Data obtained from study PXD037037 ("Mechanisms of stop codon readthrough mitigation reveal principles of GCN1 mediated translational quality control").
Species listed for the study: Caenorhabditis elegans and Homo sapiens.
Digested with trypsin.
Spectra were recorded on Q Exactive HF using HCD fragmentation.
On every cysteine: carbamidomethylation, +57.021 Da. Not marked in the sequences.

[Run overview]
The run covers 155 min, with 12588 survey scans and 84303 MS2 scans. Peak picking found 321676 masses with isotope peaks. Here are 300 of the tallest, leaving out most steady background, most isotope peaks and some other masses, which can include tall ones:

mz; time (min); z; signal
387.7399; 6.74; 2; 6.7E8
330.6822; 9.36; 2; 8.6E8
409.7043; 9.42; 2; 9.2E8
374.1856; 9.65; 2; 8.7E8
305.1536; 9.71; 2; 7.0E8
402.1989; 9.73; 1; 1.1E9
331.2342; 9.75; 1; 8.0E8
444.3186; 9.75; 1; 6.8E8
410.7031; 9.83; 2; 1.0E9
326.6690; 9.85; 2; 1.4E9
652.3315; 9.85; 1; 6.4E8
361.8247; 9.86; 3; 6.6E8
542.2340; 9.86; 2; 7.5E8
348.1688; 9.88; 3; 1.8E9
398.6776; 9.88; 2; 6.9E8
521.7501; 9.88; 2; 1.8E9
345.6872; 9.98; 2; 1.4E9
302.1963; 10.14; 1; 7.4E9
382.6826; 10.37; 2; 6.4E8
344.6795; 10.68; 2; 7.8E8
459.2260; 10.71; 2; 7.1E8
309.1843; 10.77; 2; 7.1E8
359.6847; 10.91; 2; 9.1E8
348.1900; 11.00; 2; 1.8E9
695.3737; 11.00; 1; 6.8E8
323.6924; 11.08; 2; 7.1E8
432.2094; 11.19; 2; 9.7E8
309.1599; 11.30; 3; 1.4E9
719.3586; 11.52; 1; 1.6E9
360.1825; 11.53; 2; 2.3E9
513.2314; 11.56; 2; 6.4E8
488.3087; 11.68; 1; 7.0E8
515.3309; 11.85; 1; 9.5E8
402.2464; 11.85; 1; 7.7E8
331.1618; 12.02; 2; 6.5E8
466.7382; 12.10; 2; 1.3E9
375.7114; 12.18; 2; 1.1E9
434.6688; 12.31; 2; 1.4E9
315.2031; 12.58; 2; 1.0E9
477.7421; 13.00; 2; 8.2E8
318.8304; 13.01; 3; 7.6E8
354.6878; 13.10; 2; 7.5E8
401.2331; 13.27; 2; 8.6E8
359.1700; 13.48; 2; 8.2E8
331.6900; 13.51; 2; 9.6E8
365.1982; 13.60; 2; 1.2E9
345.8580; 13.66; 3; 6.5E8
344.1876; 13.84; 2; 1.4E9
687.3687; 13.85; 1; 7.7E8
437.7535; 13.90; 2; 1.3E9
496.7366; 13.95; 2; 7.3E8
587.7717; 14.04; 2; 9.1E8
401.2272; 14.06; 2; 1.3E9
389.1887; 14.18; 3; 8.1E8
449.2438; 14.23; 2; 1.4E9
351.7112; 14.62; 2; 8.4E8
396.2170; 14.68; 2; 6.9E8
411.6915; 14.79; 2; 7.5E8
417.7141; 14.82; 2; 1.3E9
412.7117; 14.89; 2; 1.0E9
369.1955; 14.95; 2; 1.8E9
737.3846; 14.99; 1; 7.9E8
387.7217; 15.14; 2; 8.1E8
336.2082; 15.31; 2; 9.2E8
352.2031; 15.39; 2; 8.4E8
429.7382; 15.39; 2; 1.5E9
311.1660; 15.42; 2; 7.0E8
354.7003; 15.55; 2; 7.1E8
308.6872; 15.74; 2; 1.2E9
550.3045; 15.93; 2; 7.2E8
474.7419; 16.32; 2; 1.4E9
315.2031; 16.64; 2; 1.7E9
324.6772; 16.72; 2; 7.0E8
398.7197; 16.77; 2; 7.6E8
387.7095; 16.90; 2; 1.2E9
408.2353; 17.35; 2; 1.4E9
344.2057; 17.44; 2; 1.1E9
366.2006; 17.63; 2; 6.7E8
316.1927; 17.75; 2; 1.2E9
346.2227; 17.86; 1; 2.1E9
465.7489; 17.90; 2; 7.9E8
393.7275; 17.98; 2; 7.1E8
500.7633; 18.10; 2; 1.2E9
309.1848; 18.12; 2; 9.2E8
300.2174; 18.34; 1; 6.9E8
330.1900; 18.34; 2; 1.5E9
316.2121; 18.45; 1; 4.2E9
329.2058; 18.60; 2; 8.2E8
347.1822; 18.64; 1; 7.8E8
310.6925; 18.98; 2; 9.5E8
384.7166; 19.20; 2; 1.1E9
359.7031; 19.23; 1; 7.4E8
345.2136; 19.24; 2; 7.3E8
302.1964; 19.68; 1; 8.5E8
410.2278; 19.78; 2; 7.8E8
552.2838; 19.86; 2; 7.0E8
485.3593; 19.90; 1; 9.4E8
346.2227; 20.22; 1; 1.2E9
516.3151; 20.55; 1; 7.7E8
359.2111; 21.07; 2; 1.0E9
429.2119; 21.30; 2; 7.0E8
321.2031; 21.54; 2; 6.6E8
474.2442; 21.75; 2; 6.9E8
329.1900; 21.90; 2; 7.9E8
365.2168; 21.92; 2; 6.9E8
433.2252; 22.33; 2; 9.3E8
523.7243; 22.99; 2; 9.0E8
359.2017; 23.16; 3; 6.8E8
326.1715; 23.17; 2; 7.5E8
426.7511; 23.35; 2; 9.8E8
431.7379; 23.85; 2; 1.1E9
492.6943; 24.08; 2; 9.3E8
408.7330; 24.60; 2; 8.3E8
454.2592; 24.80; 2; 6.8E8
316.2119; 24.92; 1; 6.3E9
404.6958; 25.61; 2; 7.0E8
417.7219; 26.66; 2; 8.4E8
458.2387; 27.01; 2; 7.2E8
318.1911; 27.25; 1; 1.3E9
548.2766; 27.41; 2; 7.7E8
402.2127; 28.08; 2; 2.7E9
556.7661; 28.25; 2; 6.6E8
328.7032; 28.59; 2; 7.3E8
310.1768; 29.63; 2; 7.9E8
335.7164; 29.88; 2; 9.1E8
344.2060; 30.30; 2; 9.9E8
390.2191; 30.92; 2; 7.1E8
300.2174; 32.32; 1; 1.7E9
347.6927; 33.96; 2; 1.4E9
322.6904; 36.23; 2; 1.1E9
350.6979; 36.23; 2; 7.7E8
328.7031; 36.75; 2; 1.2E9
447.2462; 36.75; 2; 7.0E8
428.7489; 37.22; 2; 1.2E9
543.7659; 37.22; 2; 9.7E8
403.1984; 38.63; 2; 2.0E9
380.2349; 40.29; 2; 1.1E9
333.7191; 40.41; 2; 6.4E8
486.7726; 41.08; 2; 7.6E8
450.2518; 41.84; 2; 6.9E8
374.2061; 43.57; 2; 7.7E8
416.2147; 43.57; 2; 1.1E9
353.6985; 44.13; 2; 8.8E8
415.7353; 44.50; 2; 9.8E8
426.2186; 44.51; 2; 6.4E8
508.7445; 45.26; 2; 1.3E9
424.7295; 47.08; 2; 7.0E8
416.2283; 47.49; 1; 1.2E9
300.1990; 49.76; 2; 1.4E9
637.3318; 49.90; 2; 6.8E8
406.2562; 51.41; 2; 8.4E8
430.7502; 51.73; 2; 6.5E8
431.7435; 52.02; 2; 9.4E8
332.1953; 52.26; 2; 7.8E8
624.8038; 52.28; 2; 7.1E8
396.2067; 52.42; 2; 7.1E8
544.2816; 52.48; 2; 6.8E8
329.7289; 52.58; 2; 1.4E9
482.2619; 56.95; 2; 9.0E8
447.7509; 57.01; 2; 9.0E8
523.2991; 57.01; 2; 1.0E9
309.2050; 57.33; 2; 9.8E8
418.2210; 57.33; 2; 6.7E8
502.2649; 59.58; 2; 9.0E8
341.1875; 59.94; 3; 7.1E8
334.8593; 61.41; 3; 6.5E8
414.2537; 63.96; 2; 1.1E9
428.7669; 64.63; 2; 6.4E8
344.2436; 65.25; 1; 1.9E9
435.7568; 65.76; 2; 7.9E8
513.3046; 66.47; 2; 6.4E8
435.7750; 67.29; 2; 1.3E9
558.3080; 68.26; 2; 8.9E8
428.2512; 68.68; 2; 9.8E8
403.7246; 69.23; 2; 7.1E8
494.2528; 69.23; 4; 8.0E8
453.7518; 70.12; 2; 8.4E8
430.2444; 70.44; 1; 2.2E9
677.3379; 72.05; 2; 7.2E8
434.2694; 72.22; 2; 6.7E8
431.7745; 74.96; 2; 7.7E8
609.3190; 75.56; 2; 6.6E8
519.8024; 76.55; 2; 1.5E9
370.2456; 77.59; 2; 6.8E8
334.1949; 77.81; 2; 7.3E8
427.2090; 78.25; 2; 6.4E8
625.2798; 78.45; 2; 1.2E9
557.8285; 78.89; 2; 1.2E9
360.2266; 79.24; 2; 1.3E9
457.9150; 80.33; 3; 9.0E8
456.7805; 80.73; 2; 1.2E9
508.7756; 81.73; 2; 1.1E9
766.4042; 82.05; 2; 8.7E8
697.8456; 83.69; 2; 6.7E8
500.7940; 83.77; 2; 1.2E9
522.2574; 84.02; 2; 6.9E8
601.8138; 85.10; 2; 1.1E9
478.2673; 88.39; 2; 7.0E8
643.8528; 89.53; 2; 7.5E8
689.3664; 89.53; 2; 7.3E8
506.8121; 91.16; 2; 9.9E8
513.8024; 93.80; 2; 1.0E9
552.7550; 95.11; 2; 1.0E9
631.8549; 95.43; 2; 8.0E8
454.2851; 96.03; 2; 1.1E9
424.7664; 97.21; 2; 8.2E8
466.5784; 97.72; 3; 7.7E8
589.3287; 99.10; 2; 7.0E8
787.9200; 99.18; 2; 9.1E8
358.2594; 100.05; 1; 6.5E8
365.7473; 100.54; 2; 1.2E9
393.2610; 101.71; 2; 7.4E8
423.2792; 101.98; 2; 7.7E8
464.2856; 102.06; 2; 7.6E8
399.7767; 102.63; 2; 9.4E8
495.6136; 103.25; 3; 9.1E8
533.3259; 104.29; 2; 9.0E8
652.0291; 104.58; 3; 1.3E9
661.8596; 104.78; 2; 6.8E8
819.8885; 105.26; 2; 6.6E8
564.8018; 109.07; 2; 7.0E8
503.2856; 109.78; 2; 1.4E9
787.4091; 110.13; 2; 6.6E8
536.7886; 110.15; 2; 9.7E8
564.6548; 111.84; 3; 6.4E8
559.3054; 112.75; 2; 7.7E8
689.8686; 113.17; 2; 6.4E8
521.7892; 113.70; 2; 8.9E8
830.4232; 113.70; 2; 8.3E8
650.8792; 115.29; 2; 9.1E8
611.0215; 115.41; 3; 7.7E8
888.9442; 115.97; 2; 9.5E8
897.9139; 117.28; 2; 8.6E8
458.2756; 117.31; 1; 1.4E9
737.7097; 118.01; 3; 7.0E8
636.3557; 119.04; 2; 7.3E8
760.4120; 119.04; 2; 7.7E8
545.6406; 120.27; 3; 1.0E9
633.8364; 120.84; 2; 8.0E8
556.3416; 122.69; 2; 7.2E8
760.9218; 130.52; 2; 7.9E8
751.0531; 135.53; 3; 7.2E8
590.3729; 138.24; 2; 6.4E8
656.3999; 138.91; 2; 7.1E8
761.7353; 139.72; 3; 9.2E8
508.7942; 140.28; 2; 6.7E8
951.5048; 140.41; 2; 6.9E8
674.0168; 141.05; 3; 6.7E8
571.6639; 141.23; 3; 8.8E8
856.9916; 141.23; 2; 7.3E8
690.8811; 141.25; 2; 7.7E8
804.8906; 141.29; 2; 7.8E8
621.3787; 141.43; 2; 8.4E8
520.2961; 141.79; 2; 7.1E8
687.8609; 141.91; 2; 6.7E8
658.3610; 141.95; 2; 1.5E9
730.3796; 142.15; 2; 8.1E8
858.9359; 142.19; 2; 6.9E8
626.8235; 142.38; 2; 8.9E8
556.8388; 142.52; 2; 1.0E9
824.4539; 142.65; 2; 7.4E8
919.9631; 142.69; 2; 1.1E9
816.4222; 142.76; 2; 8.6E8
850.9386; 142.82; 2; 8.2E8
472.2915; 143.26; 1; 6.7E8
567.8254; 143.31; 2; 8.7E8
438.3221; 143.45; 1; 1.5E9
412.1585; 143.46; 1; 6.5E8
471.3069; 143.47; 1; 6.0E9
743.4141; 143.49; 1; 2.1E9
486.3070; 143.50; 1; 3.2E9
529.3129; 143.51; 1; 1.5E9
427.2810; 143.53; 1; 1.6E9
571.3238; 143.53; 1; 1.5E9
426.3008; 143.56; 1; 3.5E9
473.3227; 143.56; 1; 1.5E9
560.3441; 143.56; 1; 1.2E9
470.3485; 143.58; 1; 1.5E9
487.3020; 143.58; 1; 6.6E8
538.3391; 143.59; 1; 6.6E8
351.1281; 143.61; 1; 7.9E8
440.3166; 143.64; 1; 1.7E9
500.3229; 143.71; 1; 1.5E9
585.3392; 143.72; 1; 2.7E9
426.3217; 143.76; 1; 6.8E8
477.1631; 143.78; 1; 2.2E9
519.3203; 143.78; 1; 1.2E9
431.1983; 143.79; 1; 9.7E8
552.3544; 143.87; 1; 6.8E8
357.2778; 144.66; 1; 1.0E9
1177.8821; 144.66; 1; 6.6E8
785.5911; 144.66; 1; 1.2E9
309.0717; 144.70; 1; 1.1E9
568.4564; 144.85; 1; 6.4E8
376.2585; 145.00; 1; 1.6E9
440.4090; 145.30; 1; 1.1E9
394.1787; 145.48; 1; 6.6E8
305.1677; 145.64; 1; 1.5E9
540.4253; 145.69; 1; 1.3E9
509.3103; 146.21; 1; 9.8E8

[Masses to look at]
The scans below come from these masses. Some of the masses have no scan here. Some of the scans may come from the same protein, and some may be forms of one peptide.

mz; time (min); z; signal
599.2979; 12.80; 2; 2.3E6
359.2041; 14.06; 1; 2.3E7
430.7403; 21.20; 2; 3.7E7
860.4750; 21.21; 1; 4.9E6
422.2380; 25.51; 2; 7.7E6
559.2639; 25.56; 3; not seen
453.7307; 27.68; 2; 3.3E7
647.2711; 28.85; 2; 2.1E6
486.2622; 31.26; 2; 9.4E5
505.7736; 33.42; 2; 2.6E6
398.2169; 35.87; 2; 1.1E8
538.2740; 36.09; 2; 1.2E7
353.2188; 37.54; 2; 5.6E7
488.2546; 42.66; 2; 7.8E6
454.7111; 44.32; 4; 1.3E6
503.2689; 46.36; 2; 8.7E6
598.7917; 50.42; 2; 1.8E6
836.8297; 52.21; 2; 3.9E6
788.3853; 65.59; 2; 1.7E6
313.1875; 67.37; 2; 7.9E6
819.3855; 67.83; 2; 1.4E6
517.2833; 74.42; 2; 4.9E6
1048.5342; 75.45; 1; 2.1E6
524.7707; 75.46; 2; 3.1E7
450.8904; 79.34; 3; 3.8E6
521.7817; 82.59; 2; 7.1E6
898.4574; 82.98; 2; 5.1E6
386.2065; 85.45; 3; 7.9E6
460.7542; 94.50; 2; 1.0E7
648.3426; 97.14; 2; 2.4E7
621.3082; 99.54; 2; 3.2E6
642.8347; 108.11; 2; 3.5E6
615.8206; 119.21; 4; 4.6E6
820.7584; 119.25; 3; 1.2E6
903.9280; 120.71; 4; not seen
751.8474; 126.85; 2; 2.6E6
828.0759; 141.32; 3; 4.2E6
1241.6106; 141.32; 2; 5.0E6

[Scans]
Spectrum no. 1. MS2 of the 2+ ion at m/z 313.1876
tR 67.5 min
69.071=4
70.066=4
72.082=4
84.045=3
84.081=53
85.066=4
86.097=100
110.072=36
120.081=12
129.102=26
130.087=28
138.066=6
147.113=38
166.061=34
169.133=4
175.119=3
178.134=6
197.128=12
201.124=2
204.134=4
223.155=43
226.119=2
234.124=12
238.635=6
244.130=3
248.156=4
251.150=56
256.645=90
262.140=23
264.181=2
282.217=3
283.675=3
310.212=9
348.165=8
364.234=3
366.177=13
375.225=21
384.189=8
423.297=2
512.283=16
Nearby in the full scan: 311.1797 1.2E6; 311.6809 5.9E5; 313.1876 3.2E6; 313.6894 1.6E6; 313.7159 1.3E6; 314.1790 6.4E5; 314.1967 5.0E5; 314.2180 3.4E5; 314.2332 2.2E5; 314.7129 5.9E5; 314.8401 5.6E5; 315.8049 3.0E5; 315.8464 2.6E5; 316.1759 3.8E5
Explained peaks: -
Suggested sequence: unknown

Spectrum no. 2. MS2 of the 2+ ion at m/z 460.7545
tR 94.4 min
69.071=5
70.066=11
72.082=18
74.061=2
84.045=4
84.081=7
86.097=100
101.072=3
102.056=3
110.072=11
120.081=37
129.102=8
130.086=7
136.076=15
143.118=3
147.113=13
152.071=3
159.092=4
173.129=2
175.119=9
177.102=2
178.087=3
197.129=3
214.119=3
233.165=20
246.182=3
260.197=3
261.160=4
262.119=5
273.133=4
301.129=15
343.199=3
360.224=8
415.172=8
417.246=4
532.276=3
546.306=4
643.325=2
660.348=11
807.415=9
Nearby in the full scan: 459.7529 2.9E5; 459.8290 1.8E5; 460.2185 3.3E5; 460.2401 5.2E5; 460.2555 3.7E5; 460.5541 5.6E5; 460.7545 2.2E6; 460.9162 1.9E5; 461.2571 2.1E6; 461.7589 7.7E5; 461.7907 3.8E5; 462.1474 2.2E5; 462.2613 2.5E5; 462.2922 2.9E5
Explained peaks:
72.082  immonium V
84.081  immonium K-NH3
86.097  immonium L/I
120.081  immonium F
129.102  y_1-H2O
130.086  y_1-NH3
147.113  y_1
159.092  immonium W
214.119  internal-NV
233.165  a_2
246.182  y_2
261.160  b_2
262.119  internal-FN
273.133  internal-NW-CO
301.129  internal-NW
343.199  y_3-NH3
360.224  y_3
415.172  internal-NWN
546.306  y_4
643.325  y_5-NH3
660.348  y_5
807.415  y_6
Suggested sequence: IFNWNVK
Match confidence: near certain, 99%
Protein: Signal peptidase complex subunit 3 (spcs-3, P34525)

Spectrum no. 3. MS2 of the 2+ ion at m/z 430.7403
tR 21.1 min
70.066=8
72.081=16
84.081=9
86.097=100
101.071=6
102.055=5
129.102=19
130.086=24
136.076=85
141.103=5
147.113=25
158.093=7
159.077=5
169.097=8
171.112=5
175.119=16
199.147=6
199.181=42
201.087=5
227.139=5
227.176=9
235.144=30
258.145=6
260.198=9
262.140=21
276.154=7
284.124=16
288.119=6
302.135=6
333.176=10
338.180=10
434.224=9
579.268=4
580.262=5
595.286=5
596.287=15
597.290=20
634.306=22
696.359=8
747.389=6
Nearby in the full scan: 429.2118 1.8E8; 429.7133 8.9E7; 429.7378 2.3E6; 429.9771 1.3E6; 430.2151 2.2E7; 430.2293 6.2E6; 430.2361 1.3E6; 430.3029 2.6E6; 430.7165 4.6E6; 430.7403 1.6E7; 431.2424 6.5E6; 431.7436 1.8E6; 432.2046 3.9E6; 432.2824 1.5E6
Explained peaks:
84.081  immonium K-NH3
86.097  immonium L/I
102.055  immonium E
129.102  y_1-H2O
130.086  y_1-NH3
147.113  y_1
159.077  internal-SA
199.181  a_2
201.087  internal-AE
227.176  b_2
258.145  y_2-H2O
276.154  y_2
288.119  internal-AES
434.224  y_4
634.306  y_6
696.359  b_7-H2O
747.389  y_7
Suggested sequence: IIAESAEK
Match confidence: near certain, 99%
Protein: A-to-I RNA editing regulator adr-1 (adr-1, Q9U3D6)

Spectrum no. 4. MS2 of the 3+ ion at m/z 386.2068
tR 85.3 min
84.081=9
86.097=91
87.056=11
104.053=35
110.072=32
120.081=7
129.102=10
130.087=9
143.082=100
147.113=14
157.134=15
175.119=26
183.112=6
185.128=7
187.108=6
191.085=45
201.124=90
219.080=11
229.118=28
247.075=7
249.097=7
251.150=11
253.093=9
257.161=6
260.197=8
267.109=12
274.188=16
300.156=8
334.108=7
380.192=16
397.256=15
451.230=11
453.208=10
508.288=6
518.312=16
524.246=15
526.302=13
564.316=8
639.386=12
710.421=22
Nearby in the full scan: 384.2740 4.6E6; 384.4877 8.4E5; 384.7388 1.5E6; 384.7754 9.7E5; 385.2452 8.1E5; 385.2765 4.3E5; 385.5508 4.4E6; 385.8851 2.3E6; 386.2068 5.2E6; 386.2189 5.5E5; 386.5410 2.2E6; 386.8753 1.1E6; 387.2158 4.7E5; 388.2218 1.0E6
Explained peaks:
84.081  immonium K-NH3
86.097  immonium L/I
104.053  immonium M
110.072  immonium H
129.102  y_1-H2O
130.087  y_1-NH3
147.113  y_1
157.134  internal-LA-CO
185.128  internal-LA
191.085  a_2
201.124  internal-DL-CO
219.080  b_2
229.118  internal-DL
247.075  internal-MD
249.097  internal-EH-H2O
251.150  internal-HL
260.197  y_2
267.109  internal-EH
300.156  internal-DLA
334.108  b_3
380.192  internal-IEH
397.256  y_3
451.230  internal-AIEH
508.288  y_4-H2O
526.302  y_4
639.386  y_5
710.421  y_6
Suggested sequence: SMDLAIEHLK
Match confidence: near certain, 99%
Protein: Isobutyryl-CoA dehydrogenase, mitochondrial (acdh-9, Q95YB2)

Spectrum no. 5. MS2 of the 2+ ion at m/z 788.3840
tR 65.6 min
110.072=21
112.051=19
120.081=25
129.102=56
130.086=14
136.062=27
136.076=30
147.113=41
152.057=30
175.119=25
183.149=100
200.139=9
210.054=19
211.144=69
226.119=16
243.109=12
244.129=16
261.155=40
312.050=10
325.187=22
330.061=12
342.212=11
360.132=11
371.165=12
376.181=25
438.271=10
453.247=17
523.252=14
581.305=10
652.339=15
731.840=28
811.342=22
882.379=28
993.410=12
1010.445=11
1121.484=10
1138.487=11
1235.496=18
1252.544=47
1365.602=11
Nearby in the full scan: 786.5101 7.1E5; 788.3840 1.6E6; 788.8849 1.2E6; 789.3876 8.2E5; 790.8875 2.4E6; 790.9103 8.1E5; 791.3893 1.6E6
Explained peaks:
120.081  immonium F
129.102  y_1-H2O
130.086  y_1-NH3
147.113  y_1
183.149  a_2
211.144  b_2
243.109  internal-NQ
244.129  y_2-NH3
261.155  y_2
325.187  internal-PIN
360.132  internal-QAC
371.165  internal-NQQ
376.181  y_3
438.271  b_4
453.247  internal-PINQ
523.252  y_4
581.305  internal-PINQQ
652.339  internal-PINQQA
731.840  y_12++
811.342  y_6
882.379  y_7
993.410  y_8-NH3
1010.445  y_8
1121.484  y_9-NH3
1138.487  y_9
1235.496  y_10-NH3
1252.544  y_10
1365.602  y_11
Suggested sequence: IPINQQACQFDNK
Match confidence: near certain, 99%
Protein: Protein wntless homolog (mig-14, Q7YWX7)

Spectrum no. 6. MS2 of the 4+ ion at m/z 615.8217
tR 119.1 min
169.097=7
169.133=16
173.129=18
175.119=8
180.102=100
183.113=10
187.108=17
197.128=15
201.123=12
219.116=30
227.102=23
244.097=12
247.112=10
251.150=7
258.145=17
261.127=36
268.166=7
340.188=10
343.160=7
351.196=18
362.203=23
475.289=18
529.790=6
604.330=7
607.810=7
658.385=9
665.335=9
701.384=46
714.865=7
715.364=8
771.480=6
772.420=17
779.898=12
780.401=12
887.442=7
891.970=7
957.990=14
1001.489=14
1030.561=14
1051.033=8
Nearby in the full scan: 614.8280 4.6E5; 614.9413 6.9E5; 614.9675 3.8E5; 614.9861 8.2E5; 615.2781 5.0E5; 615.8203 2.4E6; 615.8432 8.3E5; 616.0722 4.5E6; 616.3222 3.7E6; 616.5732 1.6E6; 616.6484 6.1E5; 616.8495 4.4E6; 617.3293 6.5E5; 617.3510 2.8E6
Explained peaks:
169.097  internal-AP
173.129  internal-LS-CO
183.113  internal-LS-H2O
187.108  internal-VS
197.128  b_2-CH4SO
201.123  internal-LS
219.116  internal-M[Oxidation]V-CO
227.102  internal-PE
247.112  internal-M[Oxidation]V
251.150  internal-LH
258.145  y_2-NH3
261.127  b_2
340.188  internal-PEL
343.160  internal-VDQ
351.196  y_6++
362.203  y_3
475.289  y_4
604.330  y_5
665.335  b_12-NH3++
701.384  y_6
772.420  y_7
779.898  y_14++
780.401  y_14++ isotope
887.442  y_8
891.970  y_16-NH3++
957.990  y_17++
1001.489  y_9
1051.033  y_19++
Suggested sequence: IM[Oxidation]VSVDQLHLGHINDAPELSQK
Match confidence: near certain, 99%
Protein: Inosine-5'-monophosphate dehydrogenase (T22D1.3, Q9GZH3)

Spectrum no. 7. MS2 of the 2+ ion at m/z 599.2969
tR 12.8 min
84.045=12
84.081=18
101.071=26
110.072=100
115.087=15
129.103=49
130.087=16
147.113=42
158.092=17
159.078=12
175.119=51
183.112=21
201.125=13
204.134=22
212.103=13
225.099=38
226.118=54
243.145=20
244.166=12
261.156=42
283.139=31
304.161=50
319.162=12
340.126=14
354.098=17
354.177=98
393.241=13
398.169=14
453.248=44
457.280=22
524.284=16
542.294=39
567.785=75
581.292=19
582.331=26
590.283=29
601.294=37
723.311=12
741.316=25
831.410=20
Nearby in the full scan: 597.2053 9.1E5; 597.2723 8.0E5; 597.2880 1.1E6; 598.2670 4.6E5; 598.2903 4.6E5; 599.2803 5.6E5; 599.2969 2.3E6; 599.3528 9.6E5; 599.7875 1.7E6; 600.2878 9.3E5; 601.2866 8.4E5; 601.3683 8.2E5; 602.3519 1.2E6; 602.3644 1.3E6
Explained peaks:
84.045  immonium E-H2O
84.081  immonium K-NH3
110.072  immonium H
129.103  y_1-H2O
130.087  y_1-NH3
147.113  y_1
225.099  b_2
243.145  y_2-H2O
261.156  y_2
457.280  y_4
723.311  b_7-H2O
741.316  b_7
Suggested sequence: HSTEATNPVNK
Match confidence: very likely, 90%
Protein: Beta-1,4-N-acetylgalactosaminyltransferase bre-4 (bre-4, Q9GUM2)

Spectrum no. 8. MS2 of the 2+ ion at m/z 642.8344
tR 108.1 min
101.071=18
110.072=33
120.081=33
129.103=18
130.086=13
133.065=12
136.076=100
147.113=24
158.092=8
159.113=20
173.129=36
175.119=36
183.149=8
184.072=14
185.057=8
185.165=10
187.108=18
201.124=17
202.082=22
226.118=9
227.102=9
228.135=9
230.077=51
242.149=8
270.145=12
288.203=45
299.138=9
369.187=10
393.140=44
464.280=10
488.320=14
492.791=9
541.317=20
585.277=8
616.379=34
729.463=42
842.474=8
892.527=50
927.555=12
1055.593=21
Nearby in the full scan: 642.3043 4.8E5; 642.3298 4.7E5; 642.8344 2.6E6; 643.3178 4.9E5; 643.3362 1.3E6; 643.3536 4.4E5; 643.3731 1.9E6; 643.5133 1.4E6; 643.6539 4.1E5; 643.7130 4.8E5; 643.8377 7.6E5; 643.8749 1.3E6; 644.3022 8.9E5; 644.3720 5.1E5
Explained peaks:
101.071  immonium Q
136.076  immonium Y
158.092  y_1-NH3
173.129  internal-TV-CO
175.119  y_1
201.124  internal-TV
202.082  a_2
230.077  b_2
242.149  internal-IQ
288.203  y_2
393.140  b_3
488.320  y_4
616.379  y_5
729.463  y_6
892.527  y_7
1055.593  y_8
Suggested sequence: NDYYIQTVLR
Match confidence: near certain, 99%
Protein: Nuclear cap-binding protein subunit 1 (ncbp-1, O01763)

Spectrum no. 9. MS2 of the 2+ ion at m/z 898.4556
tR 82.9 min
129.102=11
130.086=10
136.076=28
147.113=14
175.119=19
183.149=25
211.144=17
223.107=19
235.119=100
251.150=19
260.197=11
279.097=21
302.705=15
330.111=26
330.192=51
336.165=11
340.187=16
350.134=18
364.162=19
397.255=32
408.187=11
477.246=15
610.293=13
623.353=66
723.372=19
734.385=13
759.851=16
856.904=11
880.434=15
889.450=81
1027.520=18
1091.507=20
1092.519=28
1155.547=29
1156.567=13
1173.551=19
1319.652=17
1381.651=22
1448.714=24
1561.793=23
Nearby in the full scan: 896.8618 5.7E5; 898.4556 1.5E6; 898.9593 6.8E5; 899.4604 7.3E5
Explained peaks:
129.102  y_1-H2O
130.086  y_1-NH3
136.076  immonium Y
147.113  y_1
183.149  internal-PL-CO
211.144  internal-PL
235.119  b_2
251.150  internal-HL
260.197  y_2
330.192  b_3-H2O
340.187  internal-PLE
364.162  internal-PEH
397.255  y_3
477.246  b_4
623.353  y_5
734.385  y_6-NH3
759.851  b_12-H2O++
889.450  p-H2O++
1155.547  b_9-H2O
1173.551  b_9
1319.652  y_10
1381.651  b_11-H2O
1448.714  y_11
1561.793  y_12
Suggested sequence: HPLEYEYLQPEHLK
Match confidence: near certain, 99%
Protein: EthanolaminePhosphoTransferase 1 homolog (ept-1, O44732)

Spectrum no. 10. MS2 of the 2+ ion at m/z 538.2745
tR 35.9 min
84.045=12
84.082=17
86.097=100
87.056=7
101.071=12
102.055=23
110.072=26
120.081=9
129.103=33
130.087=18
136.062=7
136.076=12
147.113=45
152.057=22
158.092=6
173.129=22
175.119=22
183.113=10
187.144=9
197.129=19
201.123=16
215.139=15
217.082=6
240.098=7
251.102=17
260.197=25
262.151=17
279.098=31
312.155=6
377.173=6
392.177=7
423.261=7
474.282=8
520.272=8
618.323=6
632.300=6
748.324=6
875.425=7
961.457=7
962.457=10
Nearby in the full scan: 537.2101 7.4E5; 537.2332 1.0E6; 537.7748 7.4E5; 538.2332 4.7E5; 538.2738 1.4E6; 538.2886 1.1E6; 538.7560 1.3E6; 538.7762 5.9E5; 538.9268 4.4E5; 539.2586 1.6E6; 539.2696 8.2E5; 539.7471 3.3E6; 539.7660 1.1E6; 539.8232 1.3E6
Explained peaks:
84.045  immonium E-H2O
86.097  immonium L/I
101.071  immonium Q
102.055  immonium E
158.092  y_1-NH3
173.129  a_2
175.119  y_1
183.113  b_2-H2O
201.123  b_2
262.151  y_2
312.155  b_3-H2O
377.173  y_3
618.323  y_5
875.425  y_7
962.457  y_8
Suggested sequence: LSEQQLDSR
Match confidence: near certain, 99%
Protein: Sorting nexin-27 (snx-27, Q93566)

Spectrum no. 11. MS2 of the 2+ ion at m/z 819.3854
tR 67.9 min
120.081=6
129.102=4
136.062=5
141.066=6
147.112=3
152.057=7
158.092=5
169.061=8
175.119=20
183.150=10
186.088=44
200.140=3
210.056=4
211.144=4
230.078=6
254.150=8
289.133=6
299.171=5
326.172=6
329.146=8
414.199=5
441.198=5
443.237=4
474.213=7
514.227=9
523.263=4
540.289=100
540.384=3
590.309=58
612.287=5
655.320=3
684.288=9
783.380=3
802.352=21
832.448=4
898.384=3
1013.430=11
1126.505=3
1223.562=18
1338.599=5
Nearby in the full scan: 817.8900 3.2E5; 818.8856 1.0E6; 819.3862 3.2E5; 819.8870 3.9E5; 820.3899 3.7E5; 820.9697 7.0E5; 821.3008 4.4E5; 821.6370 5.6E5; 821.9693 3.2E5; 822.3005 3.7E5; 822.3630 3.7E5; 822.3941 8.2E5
Explained peaks:
158.092  a_2
169.061  b_2-NH3
175.119  y_1
183.150  internal-PI-CO
186.088  b_2
211.144  internal-PI
299.171  b_3
326.172  internal-IDP
414.199  b_4
441.198  internal-DPID
443.237  y_4
523.263  y_5-NH3
540.289  y_5
612.287  y_11++
655.320  y_6
684.288  internal-PIDDQD
783.380  y_7
1013.430  y_9
1126.505  y_10
1223.562  y_11
1338.599  y_12
Suggested sequence: ANIDPIDDQDPPNGR via the M+1 peak
Match confidence: near certain, 99%
Protein: BTB domain-containing protein (CELE_R10E4.1, Q21899)

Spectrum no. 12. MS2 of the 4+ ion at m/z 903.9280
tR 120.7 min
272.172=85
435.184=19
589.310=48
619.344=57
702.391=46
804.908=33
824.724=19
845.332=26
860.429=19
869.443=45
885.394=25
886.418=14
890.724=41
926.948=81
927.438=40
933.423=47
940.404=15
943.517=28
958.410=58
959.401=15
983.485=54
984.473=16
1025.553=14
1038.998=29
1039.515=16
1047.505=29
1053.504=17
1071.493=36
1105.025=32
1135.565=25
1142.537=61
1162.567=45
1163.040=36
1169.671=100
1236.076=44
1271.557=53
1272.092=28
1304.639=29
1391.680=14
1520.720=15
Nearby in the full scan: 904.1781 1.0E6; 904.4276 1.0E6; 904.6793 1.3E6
Explained peaks:
589.310  y_5
702.391  y_6
804.908  y_13++
845.332  b_7
860.429  y_14-H2O++
869.443  y_14++
890.724  b_22+++
926.948  y_15++
933.423  b_23+++
940.404  b_8-H2O
943.517  y_8
958.410  b_8
983.485  y_16++
1038.998  y_17-NH3++
1047.505  y_17++
1053.504  b_9-H2O
1071.493  b_9
1105.025  y_18++
1142.537  b_10
1162.567  y_19++
1236.076  y_20++
Suggested sequence: EEADRDELLAFDDQLDEHRQEDQLIANTQR
Match confidence: near certain, 99%
Protein: t-SNARE coiled-coil homology domain-containing protein (vti-1, O18230)

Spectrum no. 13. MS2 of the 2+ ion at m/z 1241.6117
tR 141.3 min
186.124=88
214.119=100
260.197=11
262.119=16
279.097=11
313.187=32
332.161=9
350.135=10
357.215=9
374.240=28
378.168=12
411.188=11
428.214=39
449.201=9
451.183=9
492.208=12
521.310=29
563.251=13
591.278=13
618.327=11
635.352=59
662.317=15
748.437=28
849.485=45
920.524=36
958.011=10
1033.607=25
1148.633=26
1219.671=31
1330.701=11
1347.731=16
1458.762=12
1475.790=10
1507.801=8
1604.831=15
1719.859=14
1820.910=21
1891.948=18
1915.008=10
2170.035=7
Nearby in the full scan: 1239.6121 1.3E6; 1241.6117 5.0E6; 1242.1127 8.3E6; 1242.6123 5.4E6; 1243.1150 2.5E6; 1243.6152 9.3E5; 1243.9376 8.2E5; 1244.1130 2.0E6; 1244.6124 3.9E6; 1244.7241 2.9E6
Explained peaks:
186.124  a_2
214.119  b_2
260.197  y_2
262.119  internal-NF
279.097  internal-DY
313.187  b_3
350.135  internal-DYA
357.215  y_3-NH3
374.240  y_3
378.168  internal-VDY
411.188  b_4-NH3
428.214  b_4
449.201  internal-VDYA
451.183  internal-DYAT
521.310  y_4
591.278  b_5
618.327  y_5-NH3
635.352  y_5
662.317  b_6
748.437  y_6
849.485  y_7
920.524  y_8
1033.607  y_9
1148.633  y_10
1219.671  y_11
1330.701  y_12-NH3
1347.731  y_12
1458.762  y_13-NH3
1475.790  y_13
1604.831  y_14
1719.859  y_15
1820.910  y_16
1891.948  y_17
2170.035  y_19
Suggested sequence: NVVDYATDEQQADLATLNFNLK
Match confidence: near certain, 99%
Protein: Signal peptidase complex subunit 3 (spcs-3, P34525)

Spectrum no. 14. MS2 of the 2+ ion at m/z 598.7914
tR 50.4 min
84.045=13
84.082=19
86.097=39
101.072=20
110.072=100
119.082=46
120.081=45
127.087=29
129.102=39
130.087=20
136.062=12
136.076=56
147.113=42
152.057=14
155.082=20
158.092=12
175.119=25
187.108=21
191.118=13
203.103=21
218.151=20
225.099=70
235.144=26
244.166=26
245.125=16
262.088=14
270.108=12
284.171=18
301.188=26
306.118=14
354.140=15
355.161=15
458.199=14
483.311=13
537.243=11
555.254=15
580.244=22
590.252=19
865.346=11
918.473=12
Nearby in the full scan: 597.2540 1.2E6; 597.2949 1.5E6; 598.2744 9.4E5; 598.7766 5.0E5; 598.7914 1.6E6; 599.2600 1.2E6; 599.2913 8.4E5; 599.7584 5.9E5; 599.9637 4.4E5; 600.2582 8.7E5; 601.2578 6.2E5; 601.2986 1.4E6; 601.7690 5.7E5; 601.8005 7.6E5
Explained peaks:
84.045  immonium Q-NH3
84.082  immonium K-NH3
86.097  immonium L/I
101.072  immonium Q
120.081  immonium F
129.102  y_1-H2O
130.087  y_1-NH3
147.113  y_1
218.151  y_2
262.088  b_2
918.473  y_8-NH3
Suggested sequence: TCQNFSQLAK
Match confidence: very likely, 90%
Protein: Peptidyl-prolyl cis-trans isomerase (cyn-12, Q18445)

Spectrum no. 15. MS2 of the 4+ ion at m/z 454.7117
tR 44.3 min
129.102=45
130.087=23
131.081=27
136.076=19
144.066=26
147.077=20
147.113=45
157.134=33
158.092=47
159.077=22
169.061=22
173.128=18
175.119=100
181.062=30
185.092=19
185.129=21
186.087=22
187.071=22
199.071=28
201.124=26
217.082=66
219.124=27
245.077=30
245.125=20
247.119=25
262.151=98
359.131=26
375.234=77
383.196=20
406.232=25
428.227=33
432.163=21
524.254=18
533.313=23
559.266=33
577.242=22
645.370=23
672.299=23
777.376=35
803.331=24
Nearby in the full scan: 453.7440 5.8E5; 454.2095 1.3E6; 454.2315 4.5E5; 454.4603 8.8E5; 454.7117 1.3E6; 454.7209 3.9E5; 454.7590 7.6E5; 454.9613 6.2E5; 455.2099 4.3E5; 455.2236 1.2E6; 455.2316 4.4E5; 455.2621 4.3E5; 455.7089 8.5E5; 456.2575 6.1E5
Explained peaks: -
Suggested sequence: unidentified

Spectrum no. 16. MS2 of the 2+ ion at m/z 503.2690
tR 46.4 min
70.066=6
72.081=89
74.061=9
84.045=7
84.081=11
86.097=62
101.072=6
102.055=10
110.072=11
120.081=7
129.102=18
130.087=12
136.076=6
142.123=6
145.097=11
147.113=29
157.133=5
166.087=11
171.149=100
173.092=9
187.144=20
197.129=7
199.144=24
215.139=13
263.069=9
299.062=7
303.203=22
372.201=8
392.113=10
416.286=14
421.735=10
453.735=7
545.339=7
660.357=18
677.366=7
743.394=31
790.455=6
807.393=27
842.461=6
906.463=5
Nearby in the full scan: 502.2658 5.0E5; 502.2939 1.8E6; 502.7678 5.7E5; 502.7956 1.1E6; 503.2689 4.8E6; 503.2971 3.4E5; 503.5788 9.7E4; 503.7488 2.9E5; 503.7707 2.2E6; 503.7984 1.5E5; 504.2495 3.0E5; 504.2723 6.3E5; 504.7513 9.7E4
Explained peaks:
72.081  immonium V
84.045  immonium E-H2O
84.081  immonium K-NH3
86.097  immonium L/I
102.055  immonium E
129.102  y_1-H2O
130.087  y_1-NH3
147.113  y_1
171.149  a_2
199.144  b_2
263.069  internal-M[Oxidation]D
303.203  y_3
392.113  internal-M[Oxidation]DE
416.286  y_4
421.735  y_8-CH4SO++
453.735  y_8++
660.357  y_6
743.394  y_7-CH4SO
807.393  y_7
842.461  y_8-CH4SO
906.463  y_8
Suggested sequence: VVM[Oxidation]DEIGVK
Match confidence: near certain, 99%
Protein: Signal peptidase complex subunit 3 (spcs-3, P34525)

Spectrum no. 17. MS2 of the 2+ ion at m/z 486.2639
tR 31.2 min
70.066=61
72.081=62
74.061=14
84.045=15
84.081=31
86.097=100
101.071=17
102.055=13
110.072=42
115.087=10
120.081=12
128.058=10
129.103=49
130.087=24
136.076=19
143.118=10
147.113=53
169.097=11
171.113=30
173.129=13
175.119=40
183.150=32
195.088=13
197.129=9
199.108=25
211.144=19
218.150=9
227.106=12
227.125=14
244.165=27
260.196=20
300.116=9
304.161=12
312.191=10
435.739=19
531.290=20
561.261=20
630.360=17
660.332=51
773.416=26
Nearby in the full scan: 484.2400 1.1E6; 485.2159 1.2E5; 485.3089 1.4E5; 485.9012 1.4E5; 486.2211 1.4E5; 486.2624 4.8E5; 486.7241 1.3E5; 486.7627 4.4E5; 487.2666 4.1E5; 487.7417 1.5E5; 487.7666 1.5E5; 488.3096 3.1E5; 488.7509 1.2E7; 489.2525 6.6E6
Explained peaks:
70.066  immonium P
72.081  immonium V
74.061  a_1
84.045  immonium E-H2O
86.097  immonium L/I
101.071  immonium Q
102.055  immonium E
171.113  a_2
175.119  y_1
183.150  internal-PI-CO
199.108  b_2
211.144  internal-PI
304.161  y_2
312.191  b_3
435.739  y_7++
561.261  y_4
660.332  y_5
773.416  y_6
Suggested sequence: TPIVQEER
Match confidence: near certain, 99%
Protein: Phosphatidic acid phosphatase type 2/haloperoxidase domain-containing protein (plpr-1, Q22250)

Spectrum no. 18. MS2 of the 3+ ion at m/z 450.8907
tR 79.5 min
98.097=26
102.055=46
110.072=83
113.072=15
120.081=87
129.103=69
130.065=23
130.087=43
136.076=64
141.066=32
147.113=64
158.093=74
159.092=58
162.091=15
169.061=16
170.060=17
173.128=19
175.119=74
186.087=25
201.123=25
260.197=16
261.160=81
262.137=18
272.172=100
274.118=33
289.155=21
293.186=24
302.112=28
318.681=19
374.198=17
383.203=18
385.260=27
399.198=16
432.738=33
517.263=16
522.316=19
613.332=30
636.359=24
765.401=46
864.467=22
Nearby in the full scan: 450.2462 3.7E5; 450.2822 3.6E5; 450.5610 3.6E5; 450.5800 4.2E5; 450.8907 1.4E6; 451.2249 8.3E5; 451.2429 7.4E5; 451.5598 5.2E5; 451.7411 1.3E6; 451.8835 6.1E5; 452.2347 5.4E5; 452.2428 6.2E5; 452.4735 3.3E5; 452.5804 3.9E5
Explained peaks:
102.055  immonium E
110.072  immonium H
158.093  a_2
159.092  immonium W
169.061  b_2-NH3
175.119  y_1
186.087  b_2
272.172  y_2
274.118  internal-DW-CO
302.112  internal-DW
318.681  y_5++
374.198  y_6-H2O++
383.203  y_6++
385.260  y_3
432.738  y_7++
517.263  y_8-NH3++
522.316  y_4
636.359  y_5
765.401  y_6
864.467  y_7
Suggested sequence: NADWVENHIPR
Match confidence: near certain, 99%
Protein: Nuclear cap-binding protein subunit 1 (ncbp-1, O01763)

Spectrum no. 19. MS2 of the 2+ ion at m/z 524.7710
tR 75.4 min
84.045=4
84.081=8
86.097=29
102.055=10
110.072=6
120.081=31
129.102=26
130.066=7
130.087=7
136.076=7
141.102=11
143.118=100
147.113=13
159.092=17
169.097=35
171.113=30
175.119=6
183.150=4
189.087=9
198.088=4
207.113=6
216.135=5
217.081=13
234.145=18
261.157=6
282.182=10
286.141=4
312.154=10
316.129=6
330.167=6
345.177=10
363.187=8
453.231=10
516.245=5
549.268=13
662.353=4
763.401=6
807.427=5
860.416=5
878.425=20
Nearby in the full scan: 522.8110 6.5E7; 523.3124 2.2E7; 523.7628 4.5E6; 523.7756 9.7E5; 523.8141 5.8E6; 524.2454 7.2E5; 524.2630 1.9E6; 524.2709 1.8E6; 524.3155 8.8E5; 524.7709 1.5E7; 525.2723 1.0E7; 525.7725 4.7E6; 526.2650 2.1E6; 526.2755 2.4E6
Explained peaks:
84.045  immonium E-H2O
84.081  immonium K-NH3
86.097  immonium L/I
102.055  immonium E
129.102  y_1-H2O
130.087  y_1-NH3
143.118  a_2
147.113  y_1
159.092  immonium W
171.113  b_2
189.087  internal-DT-CO
216.135  y_2-H2O
217.081  internal-DT
234.145  y_2
286.141  b_3
312.154  internal-DTL-H2O
316.129  internal-WE
330.167  internal-DTL
345.177  y_3-H2O
363.187  y_3
516.245  internal-DTLW
549.268  y_4
662.353  y_5
763.401  y_6
860.416  y_7-H2O
878.425  y_7
Suggested sequence: AVDTLWESK
Match confidence: near certain, 99%
Protein: Translocation protein SEC62 (sec-62, Q18093)

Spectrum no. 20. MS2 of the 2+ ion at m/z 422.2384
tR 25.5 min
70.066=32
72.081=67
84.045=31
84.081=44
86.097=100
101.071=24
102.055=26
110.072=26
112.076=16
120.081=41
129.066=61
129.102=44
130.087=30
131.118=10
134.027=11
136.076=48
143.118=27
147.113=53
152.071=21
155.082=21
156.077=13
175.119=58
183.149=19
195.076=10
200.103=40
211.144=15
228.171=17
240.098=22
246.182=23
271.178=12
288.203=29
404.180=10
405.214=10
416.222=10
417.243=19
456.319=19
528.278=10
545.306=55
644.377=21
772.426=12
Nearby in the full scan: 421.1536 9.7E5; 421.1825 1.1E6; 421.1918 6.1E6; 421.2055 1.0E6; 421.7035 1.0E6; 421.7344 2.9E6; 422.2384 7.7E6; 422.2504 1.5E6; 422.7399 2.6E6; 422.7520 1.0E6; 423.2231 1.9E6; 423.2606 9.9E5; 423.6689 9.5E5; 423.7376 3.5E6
Explained peaks:
72.081  immonium V
84.045  immonium E-H2O
86.097  immonium L/I
101.071  a_2
102.055  immonium E
129.066  b_2
175.119  y_1
200.103  b_3
271.178  y_2-NH3
288.203  y_2
417.243  y_3
528.278  y_4-NH3
545.306  y_4
644.377  y_5
772.426  y_7
Suggested sequence: AGAVQEIR
Match confidence: very likely, 95%
Protein: t-SNARE coiled-coil homology domain-containing protein (vti-1, O18230)

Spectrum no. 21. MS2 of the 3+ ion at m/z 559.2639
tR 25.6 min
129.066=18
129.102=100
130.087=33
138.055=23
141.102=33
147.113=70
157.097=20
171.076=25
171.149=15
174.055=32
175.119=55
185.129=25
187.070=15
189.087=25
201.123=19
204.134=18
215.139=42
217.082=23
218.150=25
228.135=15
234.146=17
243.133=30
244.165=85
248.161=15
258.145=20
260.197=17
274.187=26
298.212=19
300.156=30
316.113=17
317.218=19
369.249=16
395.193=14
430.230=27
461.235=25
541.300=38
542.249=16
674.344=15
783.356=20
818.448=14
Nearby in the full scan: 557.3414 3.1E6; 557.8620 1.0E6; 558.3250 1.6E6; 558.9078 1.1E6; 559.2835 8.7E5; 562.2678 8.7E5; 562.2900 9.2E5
Explained peaks:
129.102  y_1-H2O
130.087  y_1-NH3
147.113  y_1
258.145  b_2
461.235  y_4
674.344  y_6
Suggested sequence: KEEVDTNGENVANEK
Match confidence: very likely, 90%
Protein: A-to-I RNA editing regulator adr-1 (adr-1, Q9U3D6)

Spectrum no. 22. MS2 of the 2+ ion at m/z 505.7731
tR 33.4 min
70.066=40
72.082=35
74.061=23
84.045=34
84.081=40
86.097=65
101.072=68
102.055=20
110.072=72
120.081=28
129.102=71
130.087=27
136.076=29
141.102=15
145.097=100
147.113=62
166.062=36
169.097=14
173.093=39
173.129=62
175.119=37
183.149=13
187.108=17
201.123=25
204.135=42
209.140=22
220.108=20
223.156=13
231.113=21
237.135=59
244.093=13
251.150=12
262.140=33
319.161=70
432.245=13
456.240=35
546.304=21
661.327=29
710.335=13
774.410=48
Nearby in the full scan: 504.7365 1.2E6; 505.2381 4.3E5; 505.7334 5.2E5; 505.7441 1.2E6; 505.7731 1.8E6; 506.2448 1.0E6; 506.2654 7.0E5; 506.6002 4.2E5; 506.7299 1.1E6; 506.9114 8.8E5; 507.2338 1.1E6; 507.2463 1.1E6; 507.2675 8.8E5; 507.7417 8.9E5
Explained peaks:
72.082  immonium V
86.097  immonium L/I
110.072  immonium H
175.119  y_1
209.140  a_2
237.135  b_2
456.240  y_8++
546.304  y_5
661.327  y_6
774.410  y_7
Suggested sequence: VHLDVSNAR
Match confidence: near certain, 99%
Protein: VWFA domain-containing protein (CELE_T14B4.3, Q22482)

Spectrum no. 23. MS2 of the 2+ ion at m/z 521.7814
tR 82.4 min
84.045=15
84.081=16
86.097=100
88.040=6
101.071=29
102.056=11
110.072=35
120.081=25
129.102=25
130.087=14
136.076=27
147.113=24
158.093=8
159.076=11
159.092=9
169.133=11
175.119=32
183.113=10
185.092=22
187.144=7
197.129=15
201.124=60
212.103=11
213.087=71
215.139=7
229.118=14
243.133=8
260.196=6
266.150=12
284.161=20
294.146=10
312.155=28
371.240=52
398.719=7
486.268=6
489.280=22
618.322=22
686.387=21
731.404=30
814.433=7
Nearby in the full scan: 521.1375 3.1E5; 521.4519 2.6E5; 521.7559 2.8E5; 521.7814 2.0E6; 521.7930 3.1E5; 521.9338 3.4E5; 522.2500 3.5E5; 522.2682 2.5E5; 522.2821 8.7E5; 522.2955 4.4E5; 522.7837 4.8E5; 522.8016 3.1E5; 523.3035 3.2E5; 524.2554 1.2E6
Explained peaks:
84.045  immonium Q-NH3
86.097  immonium L/I
88.040  a_1
101.071  immonium Q
158.093  y_1-NH3
175.119  y_1
201.124  a_2
229.118  b_2
312.155  internal-DPV
371.240  y_3
398.719  y_7-H2O++
486.268  y_4
686.387  y_6
Suggested sequence: DLQSIDPVR
Match confidence: near certain, 99%
Protein: Protein farnesyltransferase/geranylgeranyltransferase type-1 subunit alpha (fnta-1, O44501)

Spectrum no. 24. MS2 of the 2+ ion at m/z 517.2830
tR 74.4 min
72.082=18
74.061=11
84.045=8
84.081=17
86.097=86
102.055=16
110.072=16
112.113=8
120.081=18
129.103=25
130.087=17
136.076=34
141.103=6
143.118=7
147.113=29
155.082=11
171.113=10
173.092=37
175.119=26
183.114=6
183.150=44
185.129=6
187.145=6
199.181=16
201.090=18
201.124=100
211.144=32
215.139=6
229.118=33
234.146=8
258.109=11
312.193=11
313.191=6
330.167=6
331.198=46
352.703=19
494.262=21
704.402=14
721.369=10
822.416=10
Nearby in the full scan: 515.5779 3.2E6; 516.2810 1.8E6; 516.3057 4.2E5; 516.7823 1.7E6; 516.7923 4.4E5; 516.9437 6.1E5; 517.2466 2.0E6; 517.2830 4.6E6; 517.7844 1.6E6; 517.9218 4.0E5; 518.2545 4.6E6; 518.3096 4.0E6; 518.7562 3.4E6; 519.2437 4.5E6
Explained peaks:
74.061  immonium T
84.081  immonium K-NH3
86.097  immonium L/I
129.103  y_1-H2O
130.087  y_1-NH3
136.076  immonium Y
147.113  y_1
183.150  internal-PI-CO
187.145  internal-IT-CO
201.124  a_2
211.144  internal-PI
215.139  internal-IT
229.118  b_2
234.146  y_2
312.193  internal-ITP
313.191  y_3-H2O
330.167  b_3
331.198  y_3
352.703  y_6++
494.262  y_4
704.402  y_6
Suggested sequence: DITPIYPSK
Match confidence: near certain, 99%
Protein: Protein farnesyltransferase/geranylgeranyltransferase type-1 subunit alpha (fnta-1, O44501)

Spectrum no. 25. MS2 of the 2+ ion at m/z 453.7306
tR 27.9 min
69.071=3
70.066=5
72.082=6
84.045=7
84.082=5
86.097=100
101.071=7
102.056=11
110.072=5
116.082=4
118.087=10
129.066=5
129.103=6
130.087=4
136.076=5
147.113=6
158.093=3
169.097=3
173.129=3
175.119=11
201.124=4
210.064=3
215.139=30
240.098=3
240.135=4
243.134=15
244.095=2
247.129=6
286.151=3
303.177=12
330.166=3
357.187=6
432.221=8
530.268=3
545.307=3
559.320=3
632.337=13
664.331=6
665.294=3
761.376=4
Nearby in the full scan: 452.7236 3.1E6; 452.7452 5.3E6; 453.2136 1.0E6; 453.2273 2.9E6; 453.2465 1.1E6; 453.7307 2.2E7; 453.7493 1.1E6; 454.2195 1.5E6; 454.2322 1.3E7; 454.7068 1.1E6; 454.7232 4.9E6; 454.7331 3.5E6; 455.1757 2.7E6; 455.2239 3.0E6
Explained peaks: -
Suggested sequence: none found

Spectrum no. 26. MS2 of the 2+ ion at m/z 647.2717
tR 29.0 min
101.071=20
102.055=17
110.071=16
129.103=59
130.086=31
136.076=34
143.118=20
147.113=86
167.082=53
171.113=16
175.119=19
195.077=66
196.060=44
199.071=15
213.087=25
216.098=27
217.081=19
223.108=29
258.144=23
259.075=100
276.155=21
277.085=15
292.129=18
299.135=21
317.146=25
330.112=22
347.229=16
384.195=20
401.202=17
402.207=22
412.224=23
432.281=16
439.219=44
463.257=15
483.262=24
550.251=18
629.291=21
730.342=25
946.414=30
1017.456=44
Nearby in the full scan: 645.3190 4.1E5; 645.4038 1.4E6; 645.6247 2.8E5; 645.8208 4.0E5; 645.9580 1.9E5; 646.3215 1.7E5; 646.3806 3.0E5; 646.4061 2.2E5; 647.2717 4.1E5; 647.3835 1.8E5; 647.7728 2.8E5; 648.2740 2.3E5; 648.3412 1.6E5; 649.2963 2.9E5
Explained peaks:
101.071  immonium Q
102.055  a_1
129.103  y_1-H2O
130.086  y_1-NH3
136.076  immonium Y
147.113  y_1
199.071  internal-SE-H2O
213.087  b_2-CH4SO
217.081  internal-SE
258.144  y_2-H2O
259.075  b_2-H2O
276.155  y_2
277.085  b_2
292.129  internal-YQ
330.112  b_3-H2O
439.219  y_3
550.251  y_4-NH3
730.342  y_5
946.414  y_7
1017.456  y_8
Suggested sequence: EM[Oxidation]ASEYQYEK
Match confidence: near certain, 99%
Protein: A-to-I RNA editing regulator adr-1 (adr-1, Q9U3D6)

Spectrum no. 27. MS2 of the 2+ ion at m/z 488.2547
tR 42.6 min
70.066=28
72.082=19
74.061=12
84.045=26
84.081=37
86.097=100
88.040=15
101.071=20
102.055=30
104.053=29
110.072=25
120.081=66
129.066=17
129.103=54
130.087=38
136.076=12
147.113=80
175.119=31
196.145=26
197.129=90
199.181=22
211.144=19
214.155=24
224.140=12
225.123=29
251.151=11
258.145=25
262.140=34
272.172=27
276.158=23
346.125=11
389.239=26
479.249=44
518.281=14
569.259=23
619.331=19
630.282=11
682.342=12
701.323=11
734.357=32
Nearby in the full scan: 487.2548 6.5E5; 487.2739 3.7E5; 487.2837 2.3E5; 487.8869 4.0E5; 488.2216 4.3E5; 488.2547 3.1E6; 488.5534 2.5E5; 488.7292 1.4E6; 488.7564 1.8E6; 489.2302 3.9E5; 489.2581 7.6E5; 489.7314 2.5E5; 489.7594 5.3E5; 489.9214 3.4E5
Explained peaks:
74.061  immonium T
84.045  immonium E-H2O
84.081  immonium K-NH3
86.097  immonium L/I
88.040  immonium D
101.071  a_1
102.055  immonium E
129.103  y_1-H2O
130.087  y_1-NH3
147.113  y_1
214.155  a_2
224.140  b_2-H2O
225.123  b_2-NH3
258.145  y_2-H2O
276.158  y_2
346.125  internal-DTE
389.239  y_3
479.249  p-H2O++
518.281  y_4
569.259  b_5-H2O
619.331  y_5
682.342  b_6-H2O
734.357  y_6
Suggested sequence: QLDTELEK
Match confidence: near certain, 99%
Protein: t-SNARE coiled-coil homology domain-containing protein (vti-1, O18230)

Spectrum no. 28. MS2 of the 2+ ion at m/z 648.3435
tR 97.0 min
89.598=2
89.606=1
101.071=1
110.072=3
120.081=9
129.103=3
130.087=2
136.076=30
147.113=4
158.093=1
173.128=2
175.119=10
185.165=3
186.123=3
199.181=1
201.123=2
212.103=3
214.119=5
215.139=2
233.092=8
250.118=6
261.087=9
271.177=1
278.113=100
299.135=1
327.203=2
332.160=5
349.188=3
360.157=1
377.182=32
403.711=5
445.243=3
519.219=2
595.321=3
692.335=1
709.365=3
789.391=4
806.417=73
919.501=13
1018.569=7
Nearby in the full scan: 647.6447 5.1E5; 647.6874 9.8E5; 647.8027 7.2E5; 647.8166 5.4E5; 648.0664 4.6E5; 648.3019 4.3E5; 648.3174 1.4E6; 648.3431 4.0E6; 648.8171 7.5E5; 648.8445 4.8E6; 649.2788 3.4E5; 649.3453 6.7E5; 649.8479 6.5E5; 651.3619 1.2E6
Explained peaks:
136.076  immonium Y
158.093  y_1-NH3
175.119  y_1
186.123  internal-NV-CO
212.103  internal-PN
214.119  internal-NV
250.118  a_2
261.087  b_2-NH3
271.177  y_2-NH3
278.113  b_2
299.135  internal-PNS
327.203  internal-NVI
349.188  a_3
360.157  b_3-NH3
377.182  b_3
403.711  y_7++
519.219  internal-PNSGY
595.321  y_5
692.335  y_6-NH3
709.365  y_6
789.391  y_7-NH3
806.417  y_7
919.501  y_8
1018.569  y_9
Suggested sequence: YNVIPNSGYLR
Match confidence: near certain, 99%
Protein: Signal peptidase complex subunit 3 (spcs-3, P34525)

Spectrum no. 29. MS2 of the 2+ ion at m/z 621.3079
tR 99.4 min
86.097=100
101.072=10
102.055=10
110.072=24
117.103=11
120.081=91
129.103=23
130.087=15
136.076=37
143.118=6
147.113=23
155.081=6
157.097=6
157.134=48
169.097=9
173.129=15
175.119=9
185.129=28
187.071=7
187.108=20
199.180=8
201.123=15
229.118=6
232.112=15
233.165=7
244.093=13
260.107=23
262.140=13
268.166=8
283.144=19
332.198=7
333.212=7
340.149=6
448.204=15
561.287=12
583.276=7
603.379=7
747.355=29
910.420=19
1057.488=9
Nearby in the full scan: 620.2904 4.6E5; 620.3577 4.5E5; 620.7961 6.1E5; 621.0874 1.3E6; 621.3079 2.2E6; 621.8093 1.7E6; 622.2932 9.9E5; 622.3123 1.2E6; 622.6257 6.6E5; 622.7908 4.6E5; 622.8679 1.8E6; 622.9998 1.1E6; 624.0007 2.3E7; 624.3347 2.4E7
Explained peaks:
86.097  immonium L/I
102.055  immonium E
120.081  immonium F
129.103  y_1-H2O
130.087  y_1-NH3
136.076  immonium Y
147.113  y_1
157.134  a_2
185.129  b_2
187.071  internal-GE
262.140  y_2
332.198  b_3
448.204  y_4
561.287  y_5
747.355  y_7
910.420  y_8
1057.488  y_9
Suggested sequence: ALFYGELGEDK
Match confidence: near certain, 99%
Protein: BTB domain-containing protein (CELE_R10E4.1, Q21899)

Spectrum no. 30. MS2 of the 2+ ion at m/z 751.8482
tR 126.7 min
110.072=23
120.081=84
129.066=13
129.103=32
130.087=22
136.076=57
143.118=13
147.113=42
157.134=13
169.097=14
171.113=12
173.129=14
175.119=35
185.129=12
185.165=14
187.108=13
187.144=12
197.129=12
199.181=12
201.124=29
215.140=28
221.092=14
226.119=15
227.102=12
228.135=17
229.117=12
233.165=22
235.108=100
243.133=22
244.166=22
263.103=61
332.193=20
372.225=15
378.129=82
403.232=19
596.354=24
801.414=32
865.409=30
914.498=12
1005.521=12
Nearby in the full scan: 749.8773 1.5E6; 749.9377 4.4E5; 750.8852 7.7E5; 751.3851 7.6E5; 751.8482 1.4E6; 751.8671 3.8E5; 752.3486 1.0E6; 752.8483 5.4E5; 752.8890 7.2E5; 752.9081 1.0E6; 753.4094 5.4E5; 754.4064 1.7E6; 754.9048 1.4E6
Explained peaks:
120.081  immonium F
129.066  internal-AG
129.103  y_1-H2O
130.087  y_1-NH3
143.118  internal-VA-CO
147.113  y_1
171.113  internal-VA
187.144  internal-IT-CO
197.129  internal-IT-H2O
215.140  internal-IT
228.135  internal-VAG
235.108  a_2
263.103  b_2
332.193  y_3
378.129  b_3
403.232  y_4
801.414  y_8-CH4SO
865.409  y_8
914.498  y_9-CH4SO
Suggested sequence: DFDFITM[Oxidation]DVAGQK
Match confidence: near certain, 99%
Protein: Inosine-5'-monophosphate dehydrogenase (T22D1.3, Q9GZH3)

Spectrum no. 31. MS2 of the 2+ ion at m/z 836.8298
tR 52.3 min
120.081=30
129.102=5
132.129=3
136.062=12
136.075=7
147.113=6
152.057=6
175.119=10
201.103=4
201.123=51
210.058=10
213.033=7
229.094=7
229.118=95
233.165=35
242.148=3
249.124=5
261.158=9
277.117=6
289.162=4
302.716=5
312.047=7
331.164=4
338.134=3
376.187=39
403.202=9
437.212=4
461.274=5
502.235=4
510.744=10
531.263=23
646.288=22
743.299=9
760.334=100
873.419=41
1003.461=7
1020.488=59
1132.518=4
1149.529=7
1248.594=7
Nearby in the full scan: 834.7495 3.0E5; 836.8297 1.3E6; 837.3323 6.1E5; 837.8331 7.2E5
Explained peaks: -
Suggested sequence: unidentified

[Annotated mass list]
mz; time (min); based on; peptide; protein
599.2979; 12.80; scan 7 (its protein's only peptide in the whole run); HSTEATNPVNK; bre-4 (rests on one peptide)
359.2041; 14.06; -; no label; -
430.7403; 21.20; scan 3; IIAESAEK; adr-1
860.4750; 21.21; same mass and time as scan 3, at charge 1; IIAESAEK; adr-1
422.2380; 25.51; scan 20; AGAVQEIR; vti-1
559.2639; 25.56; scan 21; KEEVDTNGENVANEK; adr-1
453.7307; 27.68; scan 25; no label; -
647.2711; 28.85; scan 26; EM[Oxidation]ASEYQYEK; adr-1
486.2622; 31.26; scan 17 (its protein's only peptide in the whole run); TPIVQEER; plpr-1 (rests on one peptide)
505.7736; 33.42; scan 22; VHLDVSNAR; VWFA domain-containing protein (Q22482)
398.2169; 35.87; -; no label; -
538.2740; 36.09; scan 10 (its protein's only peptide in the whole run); LSEQQLDSR; snx-27 (rests on one peptide)
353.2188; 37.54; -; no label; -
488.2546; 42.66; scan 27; QLDTELEK; vti-1
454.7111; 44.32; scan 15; no label; -
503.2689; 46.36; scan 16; VVM[Oxidation]DEIGVK; spcs-3
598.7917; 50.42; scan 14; TCQNFSQLAK; cyn-12
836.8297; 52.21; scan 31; no label; -
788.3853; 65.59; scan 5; IPINQQACQFDNK; mig-14
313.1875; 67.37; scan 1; no label; -
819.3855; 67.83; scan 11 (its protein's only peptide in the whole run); ANIDPIDDQDPPNGR via the M+1 peak; BTB domain-containing protein (Q21899) (rests on one peptide)
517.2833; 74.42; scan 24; DITPIYPSK; fnta-1
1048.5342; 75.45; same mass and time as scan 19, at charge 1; AVDTLWESK; sec-62
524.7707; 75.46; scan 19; AVDTLWESK; sec-62
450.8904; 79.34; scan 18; NADWVENHIPR; ncbp-1
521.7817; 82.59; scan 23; DLQSIDPVR; fnta-1
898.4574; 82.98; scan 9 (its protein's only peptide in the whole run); HPLEYEYLQPEHLK; ept-1 (rests on one peptide)
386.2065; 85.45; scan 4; SMDLAIEHLK; acdh-9
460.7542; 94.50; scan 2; IFNWNVK; spcs-3
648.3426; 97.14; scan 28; YNVIPNSGYLR; spcs-3
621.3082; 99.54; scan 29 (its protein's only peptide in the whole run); ALFYGELGEDK; BTB domain-containing protein (Q21899) (rests on one peptide)
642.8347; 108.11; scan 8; NDYYIQTVLR; ncbp-1
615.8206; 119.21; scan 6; IM[Oxidation]VSVDQLHLGHINDAPELSQK; T22D1.3
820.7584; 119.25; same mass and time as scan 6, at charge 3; IM[Oxidation]VSVDQLHLGHINDAPELSQK; T22D1.3
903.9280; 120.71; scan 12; EEADRDELLAFDDQLDEHRQEDQLIANTQR; vti-1
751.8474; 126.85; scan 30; DFDFITM[Oxidation]DVAGQK; T22D1.3
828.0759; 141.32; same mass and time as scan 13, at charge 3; NVVDYATDEQQADLATLNFNLK; spcs-3
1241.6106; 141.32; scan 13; NVVDYATDEQQADLATLNFNLK; spcs-3

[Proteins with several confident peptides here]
- Scans 2, 13, 16 and 28: 4 peptides of Signal peptidase complex subunit 3 (spcs-3, P34525). These scans cover residues 50-71, 77-83, 116-124 and 148-158 of its 180 residues.
- Scans 3, 21 and 26: 3 peptides of A-to-I RNA editing regulator adr-1 (adr-1, Q9U3D6). These scans cover residues 318-325, 348-362 and 923-932 of its 964 residues.
- Scans 6 and 30: 2 peptides of Inosine-5'-monophosphate dehydrogenase (T22D1.3, Q9GZH3). These scans cover residues 165-177 and 196-217 of its 534 residues.
- Scans 8 and 18: 2 peptides of Nuclear cap-binding protein subunit 1 (ncbp-1, O01763). These scans cover residues 166-175 and 242-252 of its 798 residues.
- Scans 11 and 29: 2 peptides of BTB domain-containing protein (CELE_R10E4.1, Q21899). These scans cover residues 177-187 and 327-341 of its 377 residues.
- Scans 12, 20 and 27: 3 peptides of t-SNARE coiled-coil homology domain-containing protein (vti-1, O18230). These scans cover residues 41-48, 91-98 and 105-134 of its 224 residues.
- Scans 23 and 24: 2 peptides of Protein farnesyltransferase/geranylgeranyltransferase type-1 subunit alpha (fnta-1, O44501). These scans cover residues 20-28 and 295-303 of its 328 residues.